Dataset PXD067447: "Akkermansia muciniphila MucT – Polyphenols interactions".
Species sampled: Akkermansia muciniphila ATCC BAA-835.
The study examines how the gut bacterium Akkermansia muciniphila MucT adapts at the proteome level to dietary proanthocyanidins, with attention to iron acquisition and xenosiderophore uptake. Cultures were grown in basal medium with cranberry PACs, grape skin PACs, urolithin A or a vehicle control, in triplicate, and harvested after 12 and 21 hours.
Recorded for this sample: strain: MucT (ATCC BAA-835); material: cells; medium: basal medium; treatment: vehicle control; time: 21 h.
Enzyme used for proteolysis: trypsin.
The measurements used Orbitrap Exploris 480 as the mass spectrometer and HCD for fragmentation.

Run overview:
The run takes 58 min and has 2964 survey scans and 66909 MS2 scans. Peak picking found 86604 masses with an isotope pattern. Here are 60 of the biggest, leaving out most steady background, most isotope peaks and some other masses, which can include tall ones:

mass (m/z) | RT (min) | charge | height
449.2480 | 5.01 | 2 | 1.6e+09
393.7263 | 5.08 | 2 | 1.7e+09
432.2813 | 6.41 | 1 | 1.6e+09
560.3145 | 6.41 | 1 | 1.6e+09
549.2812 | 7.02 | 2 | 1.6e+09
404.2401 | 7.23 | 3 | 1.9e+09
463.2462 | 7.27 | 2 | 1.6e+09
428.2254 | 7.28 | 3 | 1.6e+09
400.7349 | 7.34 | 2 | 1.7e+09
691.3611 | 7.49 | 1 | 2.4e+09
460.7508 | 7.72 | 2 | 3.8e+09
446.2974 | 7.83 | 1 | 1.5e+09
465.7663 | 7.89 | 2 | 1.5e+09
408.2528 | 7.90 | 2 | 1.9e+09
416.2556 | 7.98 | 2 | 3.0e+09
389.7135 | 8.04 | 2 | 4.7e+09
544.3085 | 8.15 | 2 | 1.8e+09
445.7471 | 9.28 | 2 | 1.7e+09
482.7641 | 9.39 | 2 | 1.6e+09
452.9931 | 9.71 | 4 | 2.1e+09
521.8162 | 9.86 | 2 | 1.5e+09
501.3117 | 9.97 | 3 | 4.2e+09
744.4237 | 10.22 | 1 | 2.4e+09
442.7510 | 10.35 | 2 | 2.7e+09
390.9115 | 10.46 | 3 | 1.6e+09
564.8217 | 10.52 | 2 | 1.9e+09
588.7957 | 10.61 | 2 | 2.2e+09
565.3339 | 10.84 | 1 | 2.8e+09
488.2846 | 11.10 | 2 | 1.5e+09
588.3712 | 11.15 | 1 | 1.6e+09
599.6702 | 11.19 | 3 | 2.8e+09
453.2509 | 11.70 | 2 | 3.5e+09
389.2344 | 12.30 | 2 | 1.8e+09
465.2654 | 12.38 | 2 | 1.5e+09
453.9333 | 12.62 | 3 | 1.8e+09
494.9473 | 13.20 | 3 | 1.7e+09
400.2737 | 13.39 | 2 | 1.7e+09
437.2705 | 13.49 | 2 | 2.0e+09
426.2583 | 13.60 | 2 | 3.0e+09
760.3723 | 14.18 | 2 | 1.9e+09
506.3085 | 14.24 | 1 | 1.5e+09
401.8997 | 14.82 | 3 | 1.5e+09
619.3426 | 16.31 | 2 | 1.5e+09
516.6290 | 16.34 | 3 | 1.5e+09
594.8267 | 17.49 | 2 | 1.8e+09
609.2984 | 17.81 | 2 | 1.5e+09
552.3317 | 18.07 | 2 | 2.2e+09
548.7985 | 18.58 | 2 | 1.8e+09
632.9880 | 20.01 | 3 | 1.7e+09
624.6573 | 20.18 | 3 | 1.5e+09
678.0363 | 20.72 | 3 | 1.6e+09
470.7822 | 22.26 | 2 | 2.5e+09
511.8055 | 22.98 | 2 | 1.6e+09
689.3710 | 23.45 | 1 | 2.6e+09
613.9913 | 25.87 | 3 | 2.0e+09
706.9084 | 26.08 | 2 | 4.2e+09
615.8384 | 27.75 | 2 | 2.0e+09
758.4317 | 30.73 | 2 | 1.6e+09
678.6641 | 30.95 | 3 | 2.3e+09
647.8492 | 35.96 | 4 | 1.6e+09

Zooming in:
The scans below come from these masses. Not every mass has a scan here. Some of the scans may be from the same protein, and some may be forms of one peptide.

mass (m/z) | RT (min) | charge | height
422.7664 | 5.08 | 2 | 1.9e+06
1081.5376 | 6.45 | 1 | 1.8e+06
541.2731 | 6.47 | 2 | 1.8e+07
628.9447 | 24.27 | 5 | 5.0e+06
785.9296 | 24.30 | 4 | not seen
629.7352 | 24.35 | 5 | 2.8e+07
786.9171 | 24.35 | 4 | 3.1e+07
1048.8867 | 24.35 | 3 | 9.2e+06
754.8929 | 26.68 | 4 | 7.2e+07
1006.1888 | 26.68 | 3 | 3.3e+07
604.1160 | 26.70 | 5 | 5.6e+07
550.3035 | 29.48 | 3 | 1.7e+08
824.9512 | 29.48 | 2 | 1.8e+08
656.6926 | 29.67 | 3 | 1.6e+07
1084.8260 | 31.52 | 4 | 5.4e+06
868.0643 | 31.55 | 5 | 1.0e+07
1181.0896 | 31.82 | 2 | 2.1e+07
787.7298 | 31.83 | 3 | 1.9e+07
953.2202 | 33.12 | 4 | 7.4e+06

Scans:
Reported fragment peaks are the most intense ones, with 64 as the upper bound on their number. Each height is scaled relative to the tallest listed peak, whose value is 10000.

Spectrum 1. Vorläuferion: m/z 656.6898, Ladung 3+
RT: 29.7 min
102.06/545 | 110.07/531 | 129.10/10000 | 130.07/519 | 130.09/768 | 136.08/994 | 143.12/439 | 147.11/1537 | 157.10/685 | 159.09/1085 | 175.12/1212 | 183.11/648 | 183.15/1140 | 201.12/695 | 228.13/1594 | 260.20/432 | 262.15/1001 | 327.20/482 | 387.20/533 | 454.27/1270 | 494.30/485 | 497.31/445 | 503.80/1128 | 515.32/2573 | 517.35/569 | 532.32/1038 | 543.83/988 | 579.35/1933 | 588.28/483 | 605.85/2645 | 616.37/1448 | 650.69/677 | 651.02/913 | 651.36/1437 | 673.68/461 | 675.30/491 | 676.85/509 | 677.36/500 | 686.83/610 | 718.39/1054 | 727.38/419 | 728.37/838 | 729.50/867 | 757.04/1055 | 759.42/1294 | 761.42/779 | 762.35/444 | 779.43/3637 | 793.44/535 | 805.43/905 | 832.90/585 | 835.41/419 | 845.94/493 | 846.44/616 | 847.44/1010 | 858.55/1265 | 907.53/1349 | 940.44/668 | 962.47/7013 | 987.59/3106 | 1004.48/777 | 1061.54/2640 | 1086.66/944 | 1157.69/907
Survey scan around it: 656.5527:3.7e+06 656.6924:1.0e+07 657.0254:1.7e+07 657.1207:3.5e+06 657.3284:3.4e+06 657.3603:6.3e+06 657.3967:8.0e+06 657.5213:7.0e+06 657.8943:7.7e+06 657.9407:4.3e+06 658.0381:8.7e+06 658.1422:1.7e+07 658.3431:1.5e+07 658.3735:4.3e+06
Leading candidate: YRLVWEDVKYTPGTLK, 99%
Annotation:
147.11: y1
260.20: y2
515.32: y5
616.37: y6
779.43: y7
907.53: y8
454.27: y8(2+)
503.80: y9(2+)
532.32: b4
718.39: b5
847.44: b6
962.47: b7
1061.54: b8
676.85: b10(2+)
727.38: b11(2+)
129.10: y1-H2O
130.09: y1-NH3
201.12: y4-NH3(2+)
497.31: y5-H2O
761.42: y7-H2O
845.94: b14-H2O(2+)
650.69: parent-H2O(3+)
651.02: parent-NH3(3+)
102.06: imm E
136.08: imm Y
159.09: imm W
846.44: b14-H2O(2+) iso1
Another precursor seems to contribute: GVAVEEIVKLTR, 2+, precursor 657.39. Ions: b2 157.10, y1 175.12, b3 228.13, b4 327.20, y4 517.35, y8 987.59, y10 1157.69

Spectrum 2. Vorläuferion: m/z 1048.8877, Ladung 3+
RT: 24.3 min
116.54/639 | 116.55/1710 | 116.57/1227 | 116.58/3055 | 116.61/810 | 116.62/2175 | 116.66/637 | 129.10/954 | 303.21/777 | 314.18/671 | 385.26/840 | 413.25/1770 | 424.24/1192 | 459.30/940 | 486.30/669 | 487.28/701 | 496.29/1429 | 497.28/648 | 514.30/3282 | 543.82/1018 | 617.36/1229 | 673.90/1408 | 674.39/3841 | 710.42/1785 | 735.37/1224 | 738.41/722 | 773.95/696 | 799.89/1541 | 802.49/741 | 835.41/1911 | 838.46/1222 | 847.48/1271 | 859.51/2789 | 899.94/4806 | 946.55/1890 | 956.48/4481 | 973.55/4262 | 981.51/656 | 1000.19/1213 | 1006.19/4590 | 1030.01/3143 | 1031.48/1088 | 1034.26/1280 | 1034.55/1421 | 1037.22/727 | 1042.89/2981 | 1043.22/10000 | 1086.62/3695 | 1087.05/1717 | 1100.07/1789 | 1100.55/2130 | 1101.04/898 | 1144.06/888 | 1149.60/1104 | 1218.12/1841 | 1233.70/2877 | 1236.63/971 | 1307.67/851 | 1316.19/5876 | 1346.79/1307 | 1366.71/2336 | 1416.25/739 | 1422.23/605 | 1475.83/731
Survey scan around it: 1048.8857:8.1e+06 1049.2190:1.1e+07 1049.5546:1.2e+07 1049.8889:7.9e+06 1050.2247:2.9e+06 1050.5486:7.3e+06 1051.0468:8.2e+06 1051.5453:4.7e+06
Leading candidate: KGQVTPVHVYTSGDEAELFLNGKSQGVRK, 99%
Annotation:
303.21: y2
459.30: y4
674.39: y6
802.49: y7
859.51: y8
973.55: y9
487.28: y9(2+)
1086.62: y10
543.82: y10(2+)
1233.70: y11
617.36: y11(2+)
1346.79: y12
673.90: y12(2+)
1475.83: y13
738.41: y13(2+)
773.95: y14(2+)
838.46: y15(2+)
1100.07: y20(2+)
1149.60: y21(2+)
1218.12: y22(2+)
1316.19: y24(2+)
1366.71: y25(2+)
1416.25: y26(2+)
1006.19: y28(3+)
314.18: b3
413.25: b4
514.30: b5
710.42: b7
847.48: b8
424.24: b8(2+)
946.55: b9
735.37: b14(2+)
799.89: b15(2+)
835.41: b16(2+)
899.94: b17(2+)
956.48: b18(2+)
1030.01: b19(2+)
129.10: y1-H2O
385.26: y3-NH3
1307.67: y24-NH3(2+)
496.29: b5-H2O
497.28: b5-NH3
486.30: a5
1042.89: parent-H2O(3+)
1043.22: parent-NH3(3+)

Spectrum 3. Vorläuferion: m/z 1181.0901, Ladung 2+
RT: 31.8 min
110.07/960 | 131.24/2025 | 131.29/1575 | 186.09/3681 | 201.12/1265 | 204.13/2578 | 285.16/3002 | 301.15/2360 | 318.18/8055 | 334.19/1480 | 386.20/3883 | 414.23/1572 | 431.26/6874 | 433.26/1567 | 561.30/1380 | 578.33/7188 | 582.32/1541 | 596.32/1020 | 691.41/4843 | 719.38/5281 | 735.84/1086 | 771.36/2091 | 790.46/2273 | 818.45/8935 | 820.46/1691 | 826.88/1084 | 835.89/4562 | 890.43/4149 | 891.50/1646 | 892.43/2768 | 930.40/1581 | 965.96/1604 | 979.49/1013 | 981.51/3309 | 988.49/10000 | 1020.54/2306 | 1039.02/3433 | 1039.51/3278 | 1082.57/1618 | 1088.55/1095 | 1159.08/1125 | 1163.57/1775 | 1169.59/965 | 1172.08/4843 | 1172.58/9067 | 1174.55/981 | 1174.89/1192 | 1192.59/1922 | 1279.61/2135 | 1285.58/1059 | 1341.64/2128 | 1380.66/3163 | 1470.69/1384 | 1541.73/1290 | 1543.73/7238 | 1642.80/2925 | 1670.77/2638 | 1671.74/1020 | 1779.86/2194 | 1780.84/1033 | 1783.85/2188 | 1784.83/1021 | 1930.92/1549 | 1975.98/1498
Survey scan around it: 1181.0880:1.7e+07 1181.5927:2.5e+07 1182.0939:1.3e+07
Leading candidate: GQVTPVHVYTSGDEAELFLNGK, 99%
Annotation:
204.13: y2
318.18: y3
431.26: y4
578.33: y5
691.41: y6
820.46: y7
891.50: y8
1020.54: y9
1192.59: y11
1279.61: y12
1380.66: y13
1543.73: y14
1642.80: y15
1779.86: y16
890.43: y16(2+)
1975.98: y18
988.49: y18(2+)
1039.02: y19(2+)
1088.55: y20(2+)
186.09: b2
285.16: b3
386.20: b4
582.32: b6
719.38: b7
818.45: b8
981.51: b9
1082.57: b10
1169.59: b11
1341.64: b13
1470.69: b14
735.84: b14(2+)
1541.73: b15
771.36: b15(2+)
1670.77: b16
835.89: b16(2+)
1783.85: b17
892.43: b17(2+)
1930.92: b18
965.96: b18(2+)
301.15: y3-NH3
414.23: y4-NH3
561.30: y5-NH3
979.49: y18-H2O(2+)
826.88: b16-H2O(2+)
790.46: a8
1172.08: parent-H2O(2+)
1172.58: parent-NH3(2+)
201.12: internal VT
334.19: internal PVH
433.26: internal PVHV
596.32: internal PVHVY
110.07: imm H

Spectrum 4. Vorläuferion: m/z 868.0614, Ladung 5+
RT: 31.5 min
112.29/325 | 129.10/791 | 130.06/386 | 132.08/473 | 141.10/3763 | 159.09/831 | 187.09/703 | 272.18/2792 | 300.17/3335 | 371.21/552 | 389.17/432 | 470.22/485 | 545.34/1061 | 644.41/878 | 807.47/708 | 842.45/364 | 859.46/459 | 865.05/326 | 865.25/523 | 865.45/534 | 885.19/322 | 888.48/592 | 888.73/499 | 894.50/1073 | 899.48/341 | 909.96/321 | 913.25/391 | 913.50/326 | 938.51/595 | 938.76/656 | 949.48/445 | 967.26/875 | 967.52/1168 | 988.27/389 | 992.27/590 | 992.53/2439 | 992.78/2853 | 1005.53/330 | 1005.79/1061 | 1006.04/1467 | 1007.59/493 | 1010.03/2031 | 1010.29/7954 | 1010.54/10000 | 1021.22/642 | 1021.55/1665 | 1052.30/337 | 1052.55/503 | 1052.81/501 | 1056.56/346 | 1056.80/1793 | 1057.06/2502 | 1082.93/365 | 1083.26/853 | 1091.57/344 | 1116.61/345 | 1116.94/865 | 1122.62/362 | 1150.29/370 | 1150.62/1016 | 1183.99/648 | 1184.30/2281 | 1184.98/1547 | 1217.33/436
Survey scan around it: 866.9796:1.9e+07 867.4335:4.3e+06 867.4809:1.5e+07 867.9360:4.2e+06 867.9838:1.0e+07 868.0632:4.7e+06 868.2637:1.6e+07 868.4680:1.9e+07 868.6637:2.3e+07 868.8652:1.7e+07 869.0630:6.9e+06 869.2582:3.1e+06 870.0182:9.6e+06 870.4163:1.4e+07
Leading candidate: IWATDTVTTTGKPAALTLKPDRNEIKGDGYDLSYVTVAVR, 90%
Annotation:
545.34: y5
644.41: y6
807.47: y7
894.50: y8
1007.59: y9
1122.62: y10
1021.22: y28(3+)
1082.93: y30(3+)
1116.61: y31(3+)
1150.29: y32(3+)
300.17: b2
371.21: b3
272.18: a2
159.09: imm W
1021.55: y28(3+) iso1
1083.26: y30(3+) iso1
1116.94: y31(3+) iso1
1150.62: y32(3+) iso1

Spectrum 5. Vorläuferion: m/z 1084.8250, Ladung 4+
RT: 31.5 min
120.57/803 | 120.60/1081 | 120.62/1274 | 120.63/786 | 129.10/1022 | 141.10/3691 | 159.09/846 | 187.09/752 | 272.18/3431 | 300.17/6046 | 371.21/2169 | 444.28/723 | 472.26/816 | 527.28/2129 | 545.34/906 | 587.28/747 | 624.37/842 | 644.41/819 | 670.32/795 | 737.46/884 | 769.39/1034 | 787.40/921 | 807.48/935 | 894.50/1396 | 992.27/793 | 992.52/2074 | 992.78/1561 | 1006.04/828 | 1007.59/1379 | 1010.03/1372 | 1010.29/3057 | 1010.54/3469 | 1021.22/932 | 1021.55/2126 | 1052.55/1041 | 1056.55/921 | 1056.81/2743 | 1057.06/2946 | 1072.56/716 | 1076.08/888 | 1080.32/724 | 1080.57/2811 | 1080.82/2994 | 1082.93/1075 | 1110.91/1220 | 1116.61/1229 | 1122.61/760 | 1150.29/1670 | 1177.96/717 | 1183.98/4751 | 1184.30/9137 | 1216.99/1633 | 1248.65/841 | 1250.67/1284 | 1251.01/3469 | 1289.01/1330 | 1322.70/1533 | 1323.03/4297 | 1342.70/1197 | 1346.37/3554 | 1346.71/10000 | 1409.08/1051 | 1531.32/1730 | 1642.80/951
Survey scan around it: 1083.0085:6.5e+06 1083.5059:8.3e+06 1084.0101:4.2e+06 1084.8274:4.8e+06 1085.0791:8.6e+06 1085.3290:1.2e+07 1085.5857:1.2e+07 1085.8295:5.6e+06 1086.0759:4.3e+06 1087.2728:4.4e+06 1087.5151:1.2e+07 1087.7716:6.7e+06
The same neutral mass as scan 4, in a different charge state and at about the same time. The peaks in common include scan 4's y7, y8, y9, y10, y28(3+), y30(3+), y31(3+) and y32(3+).
Leading candidate: IWATDTVTTTGKPAALTLKPDRNEIKGDGYDLSYVTVAVR, 90%
Annotation:
545.34: y5
644.41: y6
807.48: y7
894.50: y8
1007.59: y9
1122.61: y10
1342.70: y12
1531.32: y28(2+)
1021.22: y28(3+)
1082.93: y30(3+)
1116.61: y31(3+)
1150.29: y32(3+)
1216.99: y34(3+)
1250.67: y35(3+)
1289.01: y36(3+)
1322.70: y37(3+)
992.27: y37(4+)
1346.37: y38(3+)
1010.03: y38(4+)
1056.55: y39(4+)
300.17: b2
371.21: b3
472.26: b4
587.28: b5
787.40: b7
1346.71: y24-NH3(2+)
670.32: b6-H2O
769.39: b7-H2O
272.18: a2
1080.32: parent-H2O(4+)
1080.57: parent-NH3(4+)
159.09: imm W
992.52: y37(4+) iso1
992.78: y37(4+) iso2
1010.29: y38(4+) iso1
1010.54: y38(4+) iso2
1021.55: y28(3+) iso1
1056.81: y39(4+) iso1
1057.06: y39(4+) iso2
1080.82: parent-NH3(4+) iso1
1251.01: y35(3+) iso1
1323.03: y37(3+) iso1

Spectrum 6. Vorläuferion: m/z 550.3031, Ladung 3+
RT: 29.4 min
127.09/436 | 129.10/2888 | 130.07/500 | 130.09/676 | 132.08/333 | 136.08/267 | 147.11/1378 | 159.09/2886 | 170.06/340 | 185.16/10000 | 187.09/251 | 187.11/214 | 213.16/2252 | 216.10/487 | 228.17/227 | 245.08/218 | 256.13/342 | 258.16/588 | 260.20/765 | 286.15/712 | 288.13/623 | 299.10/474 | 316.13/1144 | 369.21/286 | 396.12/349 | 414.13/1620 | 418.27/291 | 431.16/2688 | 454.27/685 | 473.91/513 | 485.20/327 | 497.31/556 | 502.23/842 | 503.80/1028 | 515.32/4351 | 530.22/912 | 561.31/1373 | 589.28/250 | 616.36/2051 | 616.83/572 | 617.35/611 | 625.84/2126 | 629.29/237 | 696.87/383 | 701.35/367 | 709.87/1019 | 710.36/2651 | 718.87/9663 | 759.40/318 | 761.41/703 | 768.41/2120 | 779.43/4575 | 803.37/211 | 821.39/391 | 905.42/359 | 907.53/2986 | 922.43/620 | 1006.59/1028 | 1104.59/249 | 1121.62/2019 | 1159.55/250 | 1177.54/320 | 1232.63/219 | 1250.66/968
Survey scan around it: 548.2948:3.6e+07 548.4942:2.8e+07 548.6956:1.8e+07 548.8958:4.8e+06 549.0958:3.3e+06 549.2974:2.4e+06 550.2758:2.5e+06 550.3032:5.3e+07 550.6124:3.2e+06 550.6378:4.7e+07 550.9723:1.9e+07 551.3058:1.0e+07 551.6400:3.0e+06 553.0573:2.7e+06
Compared with scan 1, this peptide measures about 319.16 Da lighter. The peaks in common include that scan's y1, y2, y5, y6, y7, y8, y8(2+) and y9(2+). Moved by the same mass: scan 1's b4 to 213.16 (b2 here).
Leading candidate: LVWEDVKYTPGTLK, 99%
Annotation:
147.11: y1
260.20: y2
418.27: y4
515.32: y5
258.16: y5(2+)
616.36: y6
779.43: y7
907.53: y8
454.27: y8(2+)
1006.59: y9
503.80: y9(2+)
1121.62: y10
561.31: y10(2+)
1250.66: y11
625.84: y11(2+)
718.87: y12(2+)
768.41: y13(2+)
213.16: b2
129.10: y1-H2O
130.09: y1-NH3
497.31: y5-H2O
1104.59: y10-NH3
616.83: y11-H2O(2+)
709.87: y12-H2O(2+)
710.36: y12-NH3(2+)
185.16: a2
228.17: internal VK
245.08: internal ED
256.13: internal TPG
286.15: internal VW
288.13: internal WE-CO
316.13: internal WE
369.21: internal PGTL
431.16: internal WED
530.22: internal VWED
136.08: imm Y
159.09: imm W

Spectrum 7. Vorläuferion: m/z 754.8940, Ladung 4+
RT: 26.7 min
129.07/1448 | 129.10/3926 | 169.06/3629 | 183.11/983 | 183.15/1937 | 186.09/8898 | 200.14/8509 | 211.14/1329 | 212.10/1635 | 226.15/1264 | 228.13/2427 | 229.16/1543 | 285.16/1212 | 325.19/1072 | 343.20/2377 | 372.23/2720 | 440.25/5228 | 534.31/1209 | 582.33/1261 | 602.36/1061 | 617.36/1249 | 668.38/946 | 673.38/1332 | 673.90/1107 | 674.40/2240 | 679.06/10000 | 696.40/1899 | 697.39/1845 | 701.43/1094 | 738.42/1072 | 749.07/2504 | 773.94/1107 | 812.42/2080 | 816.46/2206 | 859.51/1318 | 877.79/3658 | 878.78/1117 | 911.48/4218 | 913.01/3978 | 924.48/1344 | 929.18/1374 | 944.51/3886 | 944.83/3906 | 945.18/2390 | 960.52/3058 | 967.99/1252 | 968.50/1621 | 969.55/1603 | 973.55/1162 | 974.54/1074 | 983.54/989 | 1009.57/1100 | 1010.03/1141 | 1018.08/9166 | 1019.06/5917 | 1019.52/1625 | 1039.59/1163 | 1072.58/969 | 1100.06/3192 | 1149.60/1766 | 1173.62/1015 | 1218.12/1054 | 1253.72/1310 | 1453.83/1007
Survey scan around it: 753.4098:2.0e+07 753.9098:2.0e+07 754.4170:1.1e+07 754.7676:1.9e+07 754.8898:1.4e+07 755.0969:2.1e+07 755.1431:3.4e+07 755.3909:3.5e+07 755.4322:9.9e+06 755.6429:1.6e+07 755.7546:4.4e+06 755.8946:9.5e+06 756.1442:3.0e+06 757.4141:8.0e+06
Compared with scan 2, the neutral mass is about 128.09 Da lighter. The peaks in common include scan 2's y9, y11(2+), y12(2+), y13(2+), y14(2+), y20(2+), y21(2+) and y22(2+). Shifted by that mass: that scan's b3 to 186.09 (b2 here), b4 to 285.16 (b3 here), b7 to 582.33 (b6 here).
Leading candidate: GQVTPVHVYTSGDEAELFLNGKSQGVRK, 99%
Annotation:
674.40: y6
859.51: y8
973.55: y9
325.19: y9(3+)
617.36: y11(2+)
673.90: y12(2+)
738.42: y13(2+)
773.94: y14(2+)
924.48: y17(2+)
967.99: y18(2+)
1100.06: y20(2+)
1149.60: y21(2+)
1218.12: y22(2+)
812.42: y22(3+)
877.79: y24(3+)
911.48: y25(3+)
186.09: b2
285.16: b3
582.33: b6
129.10: y1-H2O
169.06: b2-NH3
968.50: y18(2+) iso1
Another precursor seems to contribute: KVDPNKIFFTQQDVDALKR, 3+, precursor 754.75. Ions: b3 343.20, b4 440.25, y5 602.36, y6 701.43, y7 816.46, y8 944.51, y9 1072.58, y10 1173.62

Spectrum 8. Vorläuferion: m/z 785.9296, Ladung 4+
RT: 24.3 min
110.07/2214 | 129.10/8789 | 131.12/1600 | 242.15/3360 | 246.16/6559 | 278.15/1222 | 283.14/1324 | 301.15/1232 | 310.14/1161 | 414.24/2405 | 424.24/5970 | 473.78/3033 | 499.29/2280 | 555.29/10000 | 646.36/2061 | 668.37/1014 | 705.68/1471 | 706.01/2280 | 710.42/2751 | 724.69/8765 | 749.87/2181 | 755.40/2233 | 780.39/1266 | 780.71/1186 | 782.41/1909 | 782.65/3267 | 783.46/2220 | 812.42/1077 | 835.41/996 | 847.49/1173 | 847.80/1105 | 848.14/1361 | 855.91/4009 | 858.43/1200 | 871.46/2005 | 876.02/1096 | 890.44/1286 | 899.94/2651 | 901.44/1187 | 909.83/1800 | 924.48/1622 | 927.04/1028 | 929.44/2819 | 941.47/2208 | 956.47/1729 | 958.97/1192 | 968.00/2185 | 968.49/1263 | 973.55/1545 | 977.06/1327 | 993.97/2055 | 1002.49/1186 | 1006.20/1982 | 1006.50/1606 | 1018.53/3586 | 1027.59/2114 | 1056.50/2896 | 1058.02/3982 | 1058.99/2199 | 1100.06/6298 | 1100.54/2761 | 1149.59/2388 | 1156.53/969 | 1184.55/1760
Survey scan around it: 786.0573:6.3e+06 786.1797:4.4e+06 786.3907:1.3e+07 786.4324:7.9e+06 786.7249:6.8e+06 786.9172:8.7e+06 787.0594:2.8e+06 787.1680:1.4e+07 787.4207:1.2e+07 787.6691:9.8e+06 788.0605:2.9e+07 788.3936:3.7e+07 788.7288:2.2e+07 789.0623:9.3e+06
Leading candidate: DGKIWATDTVTTTGKPAALTLKPDRNEIK, 90%
Annotation:
871.46: y7
783.46: y14(2+)
847.49: y15(2+)
876.02: y16(2+)
977.06: y18(2+)
1027.59: y19(2+)
847.80: y24(3+)
909.83: y25(3+)
301.15: b3
414.24: b4
129.10: y1-H2O
283.14: b3-H2O
1006.50: b20-NH3(2+)

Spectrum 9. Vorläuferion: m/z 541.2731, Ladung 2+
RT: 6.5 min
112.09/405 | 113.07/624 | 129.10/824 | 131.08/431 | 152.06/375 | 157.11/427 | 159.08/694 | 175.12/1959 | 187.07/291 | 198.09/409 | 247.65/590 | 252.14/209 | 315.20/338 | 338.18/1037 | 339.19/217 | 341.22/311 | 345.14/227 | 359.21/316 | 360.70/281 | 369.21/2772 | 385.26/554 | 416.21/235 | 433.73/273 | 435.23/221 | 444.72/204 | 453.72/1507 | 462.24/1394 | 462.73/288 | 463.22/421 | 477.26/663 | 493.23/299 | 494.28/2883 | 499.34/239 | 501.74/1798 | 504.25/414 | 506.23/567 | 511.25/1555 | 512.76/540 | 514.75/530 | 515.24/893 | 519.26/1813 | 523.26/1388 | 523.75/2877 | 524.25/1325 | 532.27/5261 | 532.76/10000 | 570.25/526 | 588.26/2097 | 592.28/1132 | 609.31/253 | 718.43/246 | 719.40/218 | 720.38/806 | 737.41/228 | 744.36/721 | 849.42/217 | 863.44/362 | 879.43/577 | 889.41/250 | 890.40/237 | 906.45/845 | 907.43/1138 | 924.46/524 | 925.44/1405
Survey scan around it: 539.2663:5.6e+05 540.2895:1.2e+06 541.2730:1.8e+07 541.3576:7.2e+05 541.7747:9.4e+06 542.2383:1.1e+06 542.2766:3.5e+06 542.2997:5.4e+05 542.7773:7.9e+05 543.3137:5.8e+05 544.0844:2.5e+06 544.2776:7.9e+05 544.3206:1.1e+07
Leading candidate: GTGEKDRYR, 99%
Annotation:
175.12: y1
338.18: y2
494.28: y3
609.31: y4
737.41: y5
369.21: y5(2+)
433.73: y6(2+)
462.24: y7(2+)
512.76: y8(2+)
159.08: b2
345.14: b4
588.26: b6
744.36: b7
907.43: b8
157.11: y1-H2O
477.26: y3-NH3
592.28: y4-NH3
720.38: y5-NH3
360.70: y5-NH3(2+)
849.42: y6-NH3
906.45: y7-NH3
453.72: y7-NH3(2+)
504.25: y8-NH3(2+)
198.09: b3-H2O
570.25: b6-H2O
889.41: b8-H2O
890.40: b8-NH3
131.08: a2
879.43: a8
532.27: parent-H2O(2+)
532.76: parent-NH3(2+)
187.07: internal GE
112.09: imm R-NH3

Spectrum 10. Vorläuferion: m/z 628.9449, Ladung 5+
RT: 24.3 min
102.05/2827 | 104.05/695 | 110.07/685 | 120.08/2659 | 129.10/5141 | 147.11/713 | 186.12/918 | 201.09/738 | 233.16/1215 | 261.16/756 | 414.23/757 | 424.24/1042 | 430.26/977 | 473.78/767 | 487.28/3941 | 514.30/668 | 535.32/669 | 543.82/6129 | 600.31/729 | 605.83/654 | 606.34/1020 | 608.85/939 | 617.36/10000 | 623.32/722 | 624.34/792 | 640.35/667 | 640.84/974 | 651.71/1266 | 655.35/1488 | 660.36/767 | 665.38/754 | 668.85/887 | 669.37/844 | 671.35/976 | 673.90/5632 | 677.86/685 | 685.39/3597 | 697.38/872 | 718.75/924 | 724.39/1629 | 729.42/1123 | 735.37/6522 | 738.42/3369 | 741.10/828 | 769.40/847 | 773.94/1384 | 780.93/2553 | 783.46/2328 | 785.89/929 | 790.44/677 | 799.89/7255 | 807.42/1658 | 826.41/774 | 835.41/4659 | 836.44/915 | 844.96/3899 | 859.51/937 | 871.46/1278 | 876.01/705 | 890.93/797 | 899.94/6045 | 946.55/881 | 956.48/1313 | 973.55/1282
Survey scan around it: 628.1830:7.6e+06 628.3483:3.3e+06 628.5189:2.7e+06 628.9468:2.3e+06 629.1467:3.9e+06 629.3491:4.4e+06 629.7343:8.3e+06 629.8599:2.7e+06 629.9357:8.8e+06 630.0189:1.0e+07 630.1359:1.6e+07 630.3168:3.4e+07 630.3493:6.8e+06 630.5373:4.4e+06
Same neutral mass as scan 8, in a different charge state and at about the same time. Recurring here: scan 8's b4, y7, y14(2+) and y16(2+).
Leading candidate: DGKIWATDTVTTTGKPAALTLKPDRNEIK, 90%
Annotation:
147.11: y1
871.46: y7
783.46: y14(2+)
876.01: y16(2+)
651.71: y18(3+)
685.39: y19(3+)
790.44: y22(3+)
414.23: b4
600.31: b5
671.35: b6
129.10: y1-H2O
102.05: imm E

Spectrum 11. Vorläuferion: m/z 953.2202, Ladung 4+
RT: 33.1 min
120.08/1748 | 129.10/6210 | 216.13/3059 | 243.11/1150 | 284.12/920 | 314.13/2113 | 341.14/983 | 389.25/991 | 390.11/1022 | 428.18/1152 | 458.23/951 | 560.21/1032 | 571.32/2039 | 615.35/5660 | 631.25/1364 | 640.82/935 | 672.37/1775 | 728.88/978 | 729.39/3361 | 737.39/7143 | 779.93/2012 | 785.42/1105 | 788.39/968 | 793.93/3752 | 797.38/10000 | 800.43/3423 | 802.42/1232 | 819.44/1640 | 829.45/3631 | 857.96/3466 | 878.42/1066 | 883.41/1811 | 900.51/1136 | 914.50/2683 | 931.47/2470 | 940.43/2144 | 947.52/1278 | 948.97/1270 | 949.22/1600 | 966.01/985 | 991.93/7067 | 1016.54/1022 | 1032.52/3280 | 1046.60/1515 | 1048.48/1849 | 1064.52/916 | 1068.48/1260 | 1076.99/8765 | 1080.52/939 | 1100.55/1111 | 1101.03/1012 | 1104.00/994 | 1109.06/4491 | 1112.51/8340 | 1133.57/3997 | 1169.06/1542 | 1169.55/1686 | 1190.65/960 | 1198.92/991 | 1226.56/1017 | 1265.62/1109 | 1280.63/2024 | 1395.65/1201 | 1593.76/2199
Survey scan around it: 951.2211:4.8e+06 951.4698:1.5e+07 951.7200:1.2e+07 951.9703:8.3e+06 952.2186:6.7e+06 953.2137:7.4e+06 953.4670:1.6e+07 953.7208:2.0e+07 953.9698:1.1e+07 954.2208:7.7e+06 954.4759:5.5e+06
Leading candidate: SKNQLTFKVSGPADIAGICNGDPTDFTTMANPENKK, 99%
Annotation:
389.25: y3
615.35: y5
729.39: y6
800.43: y7
931.47: y8
1032.52: y9
1280.63: y11
640.82: y11(2+)
1395.65: y12
1593.76: y14
797.38: y14(2+)
883.41: y16(2+)
940.43: y17(2+)
991.93: y18(2+)
1048.48: y19(2+)
1076.99: y20(2+)
1112.51: y21(2+)
1226.56: y23(2+)
1080.52: y31(3+)
1198.92: y34(3+)
216.13: b2
458.23: b4
571.32: b5
672.37: b6
819.44: b7
1046.60: b9
1190.65: b11
737.39: b14(2+)
793.93: b15(2+)
829.45: b16(2+)
857.96: b17(2+)
914.50: b18(2+)
966.01: b19(2+)
1109.06: b22(2+)
1265.62: b25(2+)
129.10: y1-H2O
788.39: y14-H2O(2+)
1068.48: y20-NH3(2+)
1104.00: y21-NH3(2+)
728.88: b14-NH3(2+)
785.42: b15-NH3(2+)
1100.55: b22-NH3(2+)
243.11: internal NQ
284.12: internal PAD
314.13: internal DPT
341.14: internal NPE
390.11: internal CNGD
120.08: imm F

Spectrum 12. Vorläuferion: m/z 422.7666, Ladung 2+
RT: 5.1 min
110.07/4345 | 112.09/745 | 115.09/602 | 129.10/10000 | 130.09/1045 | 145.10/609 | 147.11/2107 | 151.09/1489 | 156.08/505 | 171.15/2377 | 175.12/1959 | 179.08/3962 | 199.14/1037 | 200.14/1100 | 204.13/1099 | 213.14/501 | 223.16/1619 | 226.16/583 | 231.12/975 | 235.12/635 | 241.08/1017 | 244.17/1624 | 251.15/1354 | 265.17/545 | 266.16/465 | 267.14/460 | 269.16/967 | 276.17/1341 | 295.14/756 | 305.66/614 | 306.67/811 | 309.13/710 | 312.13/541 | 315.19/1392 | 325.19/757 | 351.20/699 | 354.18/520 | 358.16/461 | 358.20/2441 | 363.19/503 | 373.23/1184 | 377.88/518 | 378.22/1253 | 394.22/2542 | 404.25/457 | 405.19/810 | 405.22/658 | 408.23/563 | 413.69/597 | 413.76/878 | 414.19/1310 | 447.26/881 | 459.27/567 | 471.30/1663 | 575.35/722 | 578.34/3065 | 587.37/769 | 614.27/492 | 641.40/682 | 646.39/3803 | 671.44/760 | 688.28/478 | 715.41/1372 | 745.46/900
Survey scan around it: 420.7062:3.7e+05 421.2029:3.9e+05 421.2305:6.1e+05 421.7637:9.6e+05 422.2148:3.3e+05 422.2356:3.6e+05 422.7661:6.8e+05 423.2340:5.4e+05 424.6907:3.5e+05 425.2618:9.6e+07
Leading candidate: VVAKKDGK, 99%
Annotation:
147.11: y1
204.13: y2
447.26: y4
575.35: y5
646.39: y6
745.46: y7
373.23: y7(2+)
199.14: b2
641.40: b6
129.10: y1-H2O
130.09: y1-NH3
315.19: y6-NH3(2+)
171.15: a2
413.76: parent-H2O(2+)

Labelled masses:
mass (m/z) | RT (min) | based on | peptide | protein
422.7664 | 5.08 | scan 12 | VVAKKDGK | Glycoside hydrolase family 2 sugar binding (B2UMS6)
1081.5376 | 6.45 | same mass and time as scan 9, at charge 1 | GTGEKDRYR | Glycoside hydrolase family 2 sugar binding (B2UMS6)
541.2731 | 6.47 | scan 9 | GTGEKDRYR | Glycoside hydrolase family 2 sugar binding (B2UMS6)
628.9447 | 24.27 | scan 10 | DGKIWATDTVTTTGKPAALTLKPDRNEIK | Glycoside hydrolase family 2 sugar binding (B2UMS6)
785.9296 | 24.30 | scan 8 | DGKIWATDTVTTTGKPAALTLKPDRNEIK | Glycoside hydrolase family 2 sugar binding (B2UMS6)
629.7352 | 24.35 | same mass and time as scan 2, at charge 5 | KGQVTPVHVYTSGDEAELFLNGKSQGVRK | Glycoside hydrolase family 2 sugar binding (B2UMS6)
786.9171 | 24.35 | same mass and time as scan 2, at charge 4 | KGQVTPVHVYTSGDEAELFLNGKSQGVRK | Glycoside hydrolase family 2 sugar binding (B2UMS6)
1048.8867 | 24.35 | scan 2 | KGQVTPVHVYTSGDEAELFLNGKSQGVRK | Glycoside hydrolase family 2 sugar binding (B2UMS6)
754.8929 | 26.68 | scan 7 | GQVTPVHVYTSGDEAELFLNGKSQGVRK | Glycoside hydrolase family 2 sugar binding (B2UMS6)
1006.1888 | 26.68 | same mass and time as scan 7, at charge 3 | GQVTPVHVYTSGDEAELFLNGKSQGVRK | Glycoside hydrolase family 2 sugar binding (B2UMS6)
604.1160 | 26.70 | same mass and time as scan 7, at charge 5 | GQVTPVHVYTSGDEAELFLNGKSQGVRK | Glycoside hydrolase family 2 sugar binding (B2UMS6)
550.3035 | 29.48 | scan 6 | LVWEDVKYTPGTLK | Glycoside hydrolase family 2 sugar binding (B2UMS6)
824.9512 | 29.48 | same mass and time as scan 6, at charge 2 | LVWEDVKYTPGTLK | Glycoside hydrolase family 2 sugar binding (B2UMS6)
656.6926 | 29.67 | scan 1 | YRLVWEDVKYTPGTLK | Glycoside hydrolase family 2 sugar binding (B2UMS6)
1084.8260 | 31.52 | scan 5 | IWATDTVTTTGKPAALTLKPDRNEIKGDGYDLSYVTVAVR | Glycoside hydrolase family 2 sugar binding (B2UMS6)
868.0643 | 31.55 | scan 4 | IWATDTVTTTGKPAALTLKPDRNEIKGDGYDLSYVTVAVR | Glycoside hydrolase family 2 sugar binding (B2UMS6)
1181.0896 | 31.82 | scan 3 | GQVTPVHVYTSGDEAELFLNGK | Glycoside hydrolase family 2 sugar binding (B2UMS6)
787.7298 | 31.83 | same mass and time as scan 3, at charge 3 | GQVTPVHVYTSGDEAELFLNGK | Glycoside hydrolase family 2 sugar binding (B2UMS6)
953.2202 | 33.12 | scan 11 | SKNQLTFKVSGPADIAGICNGDPTDFTTMANPENKK | Glycoside hydrolase family 2 sugar binding (B2UMS6)

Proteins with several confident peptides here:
- Scans 1, 2, 3, 4, 5, 6, 7, 8, 9, 10, 11 and 12: 10 peptides of Glycoside hydrolase family 2 sugar binding (Amuc_0290, B2UMS6). These scans cover residues 797-825, 827-897 and 907-942 of its 986 residues.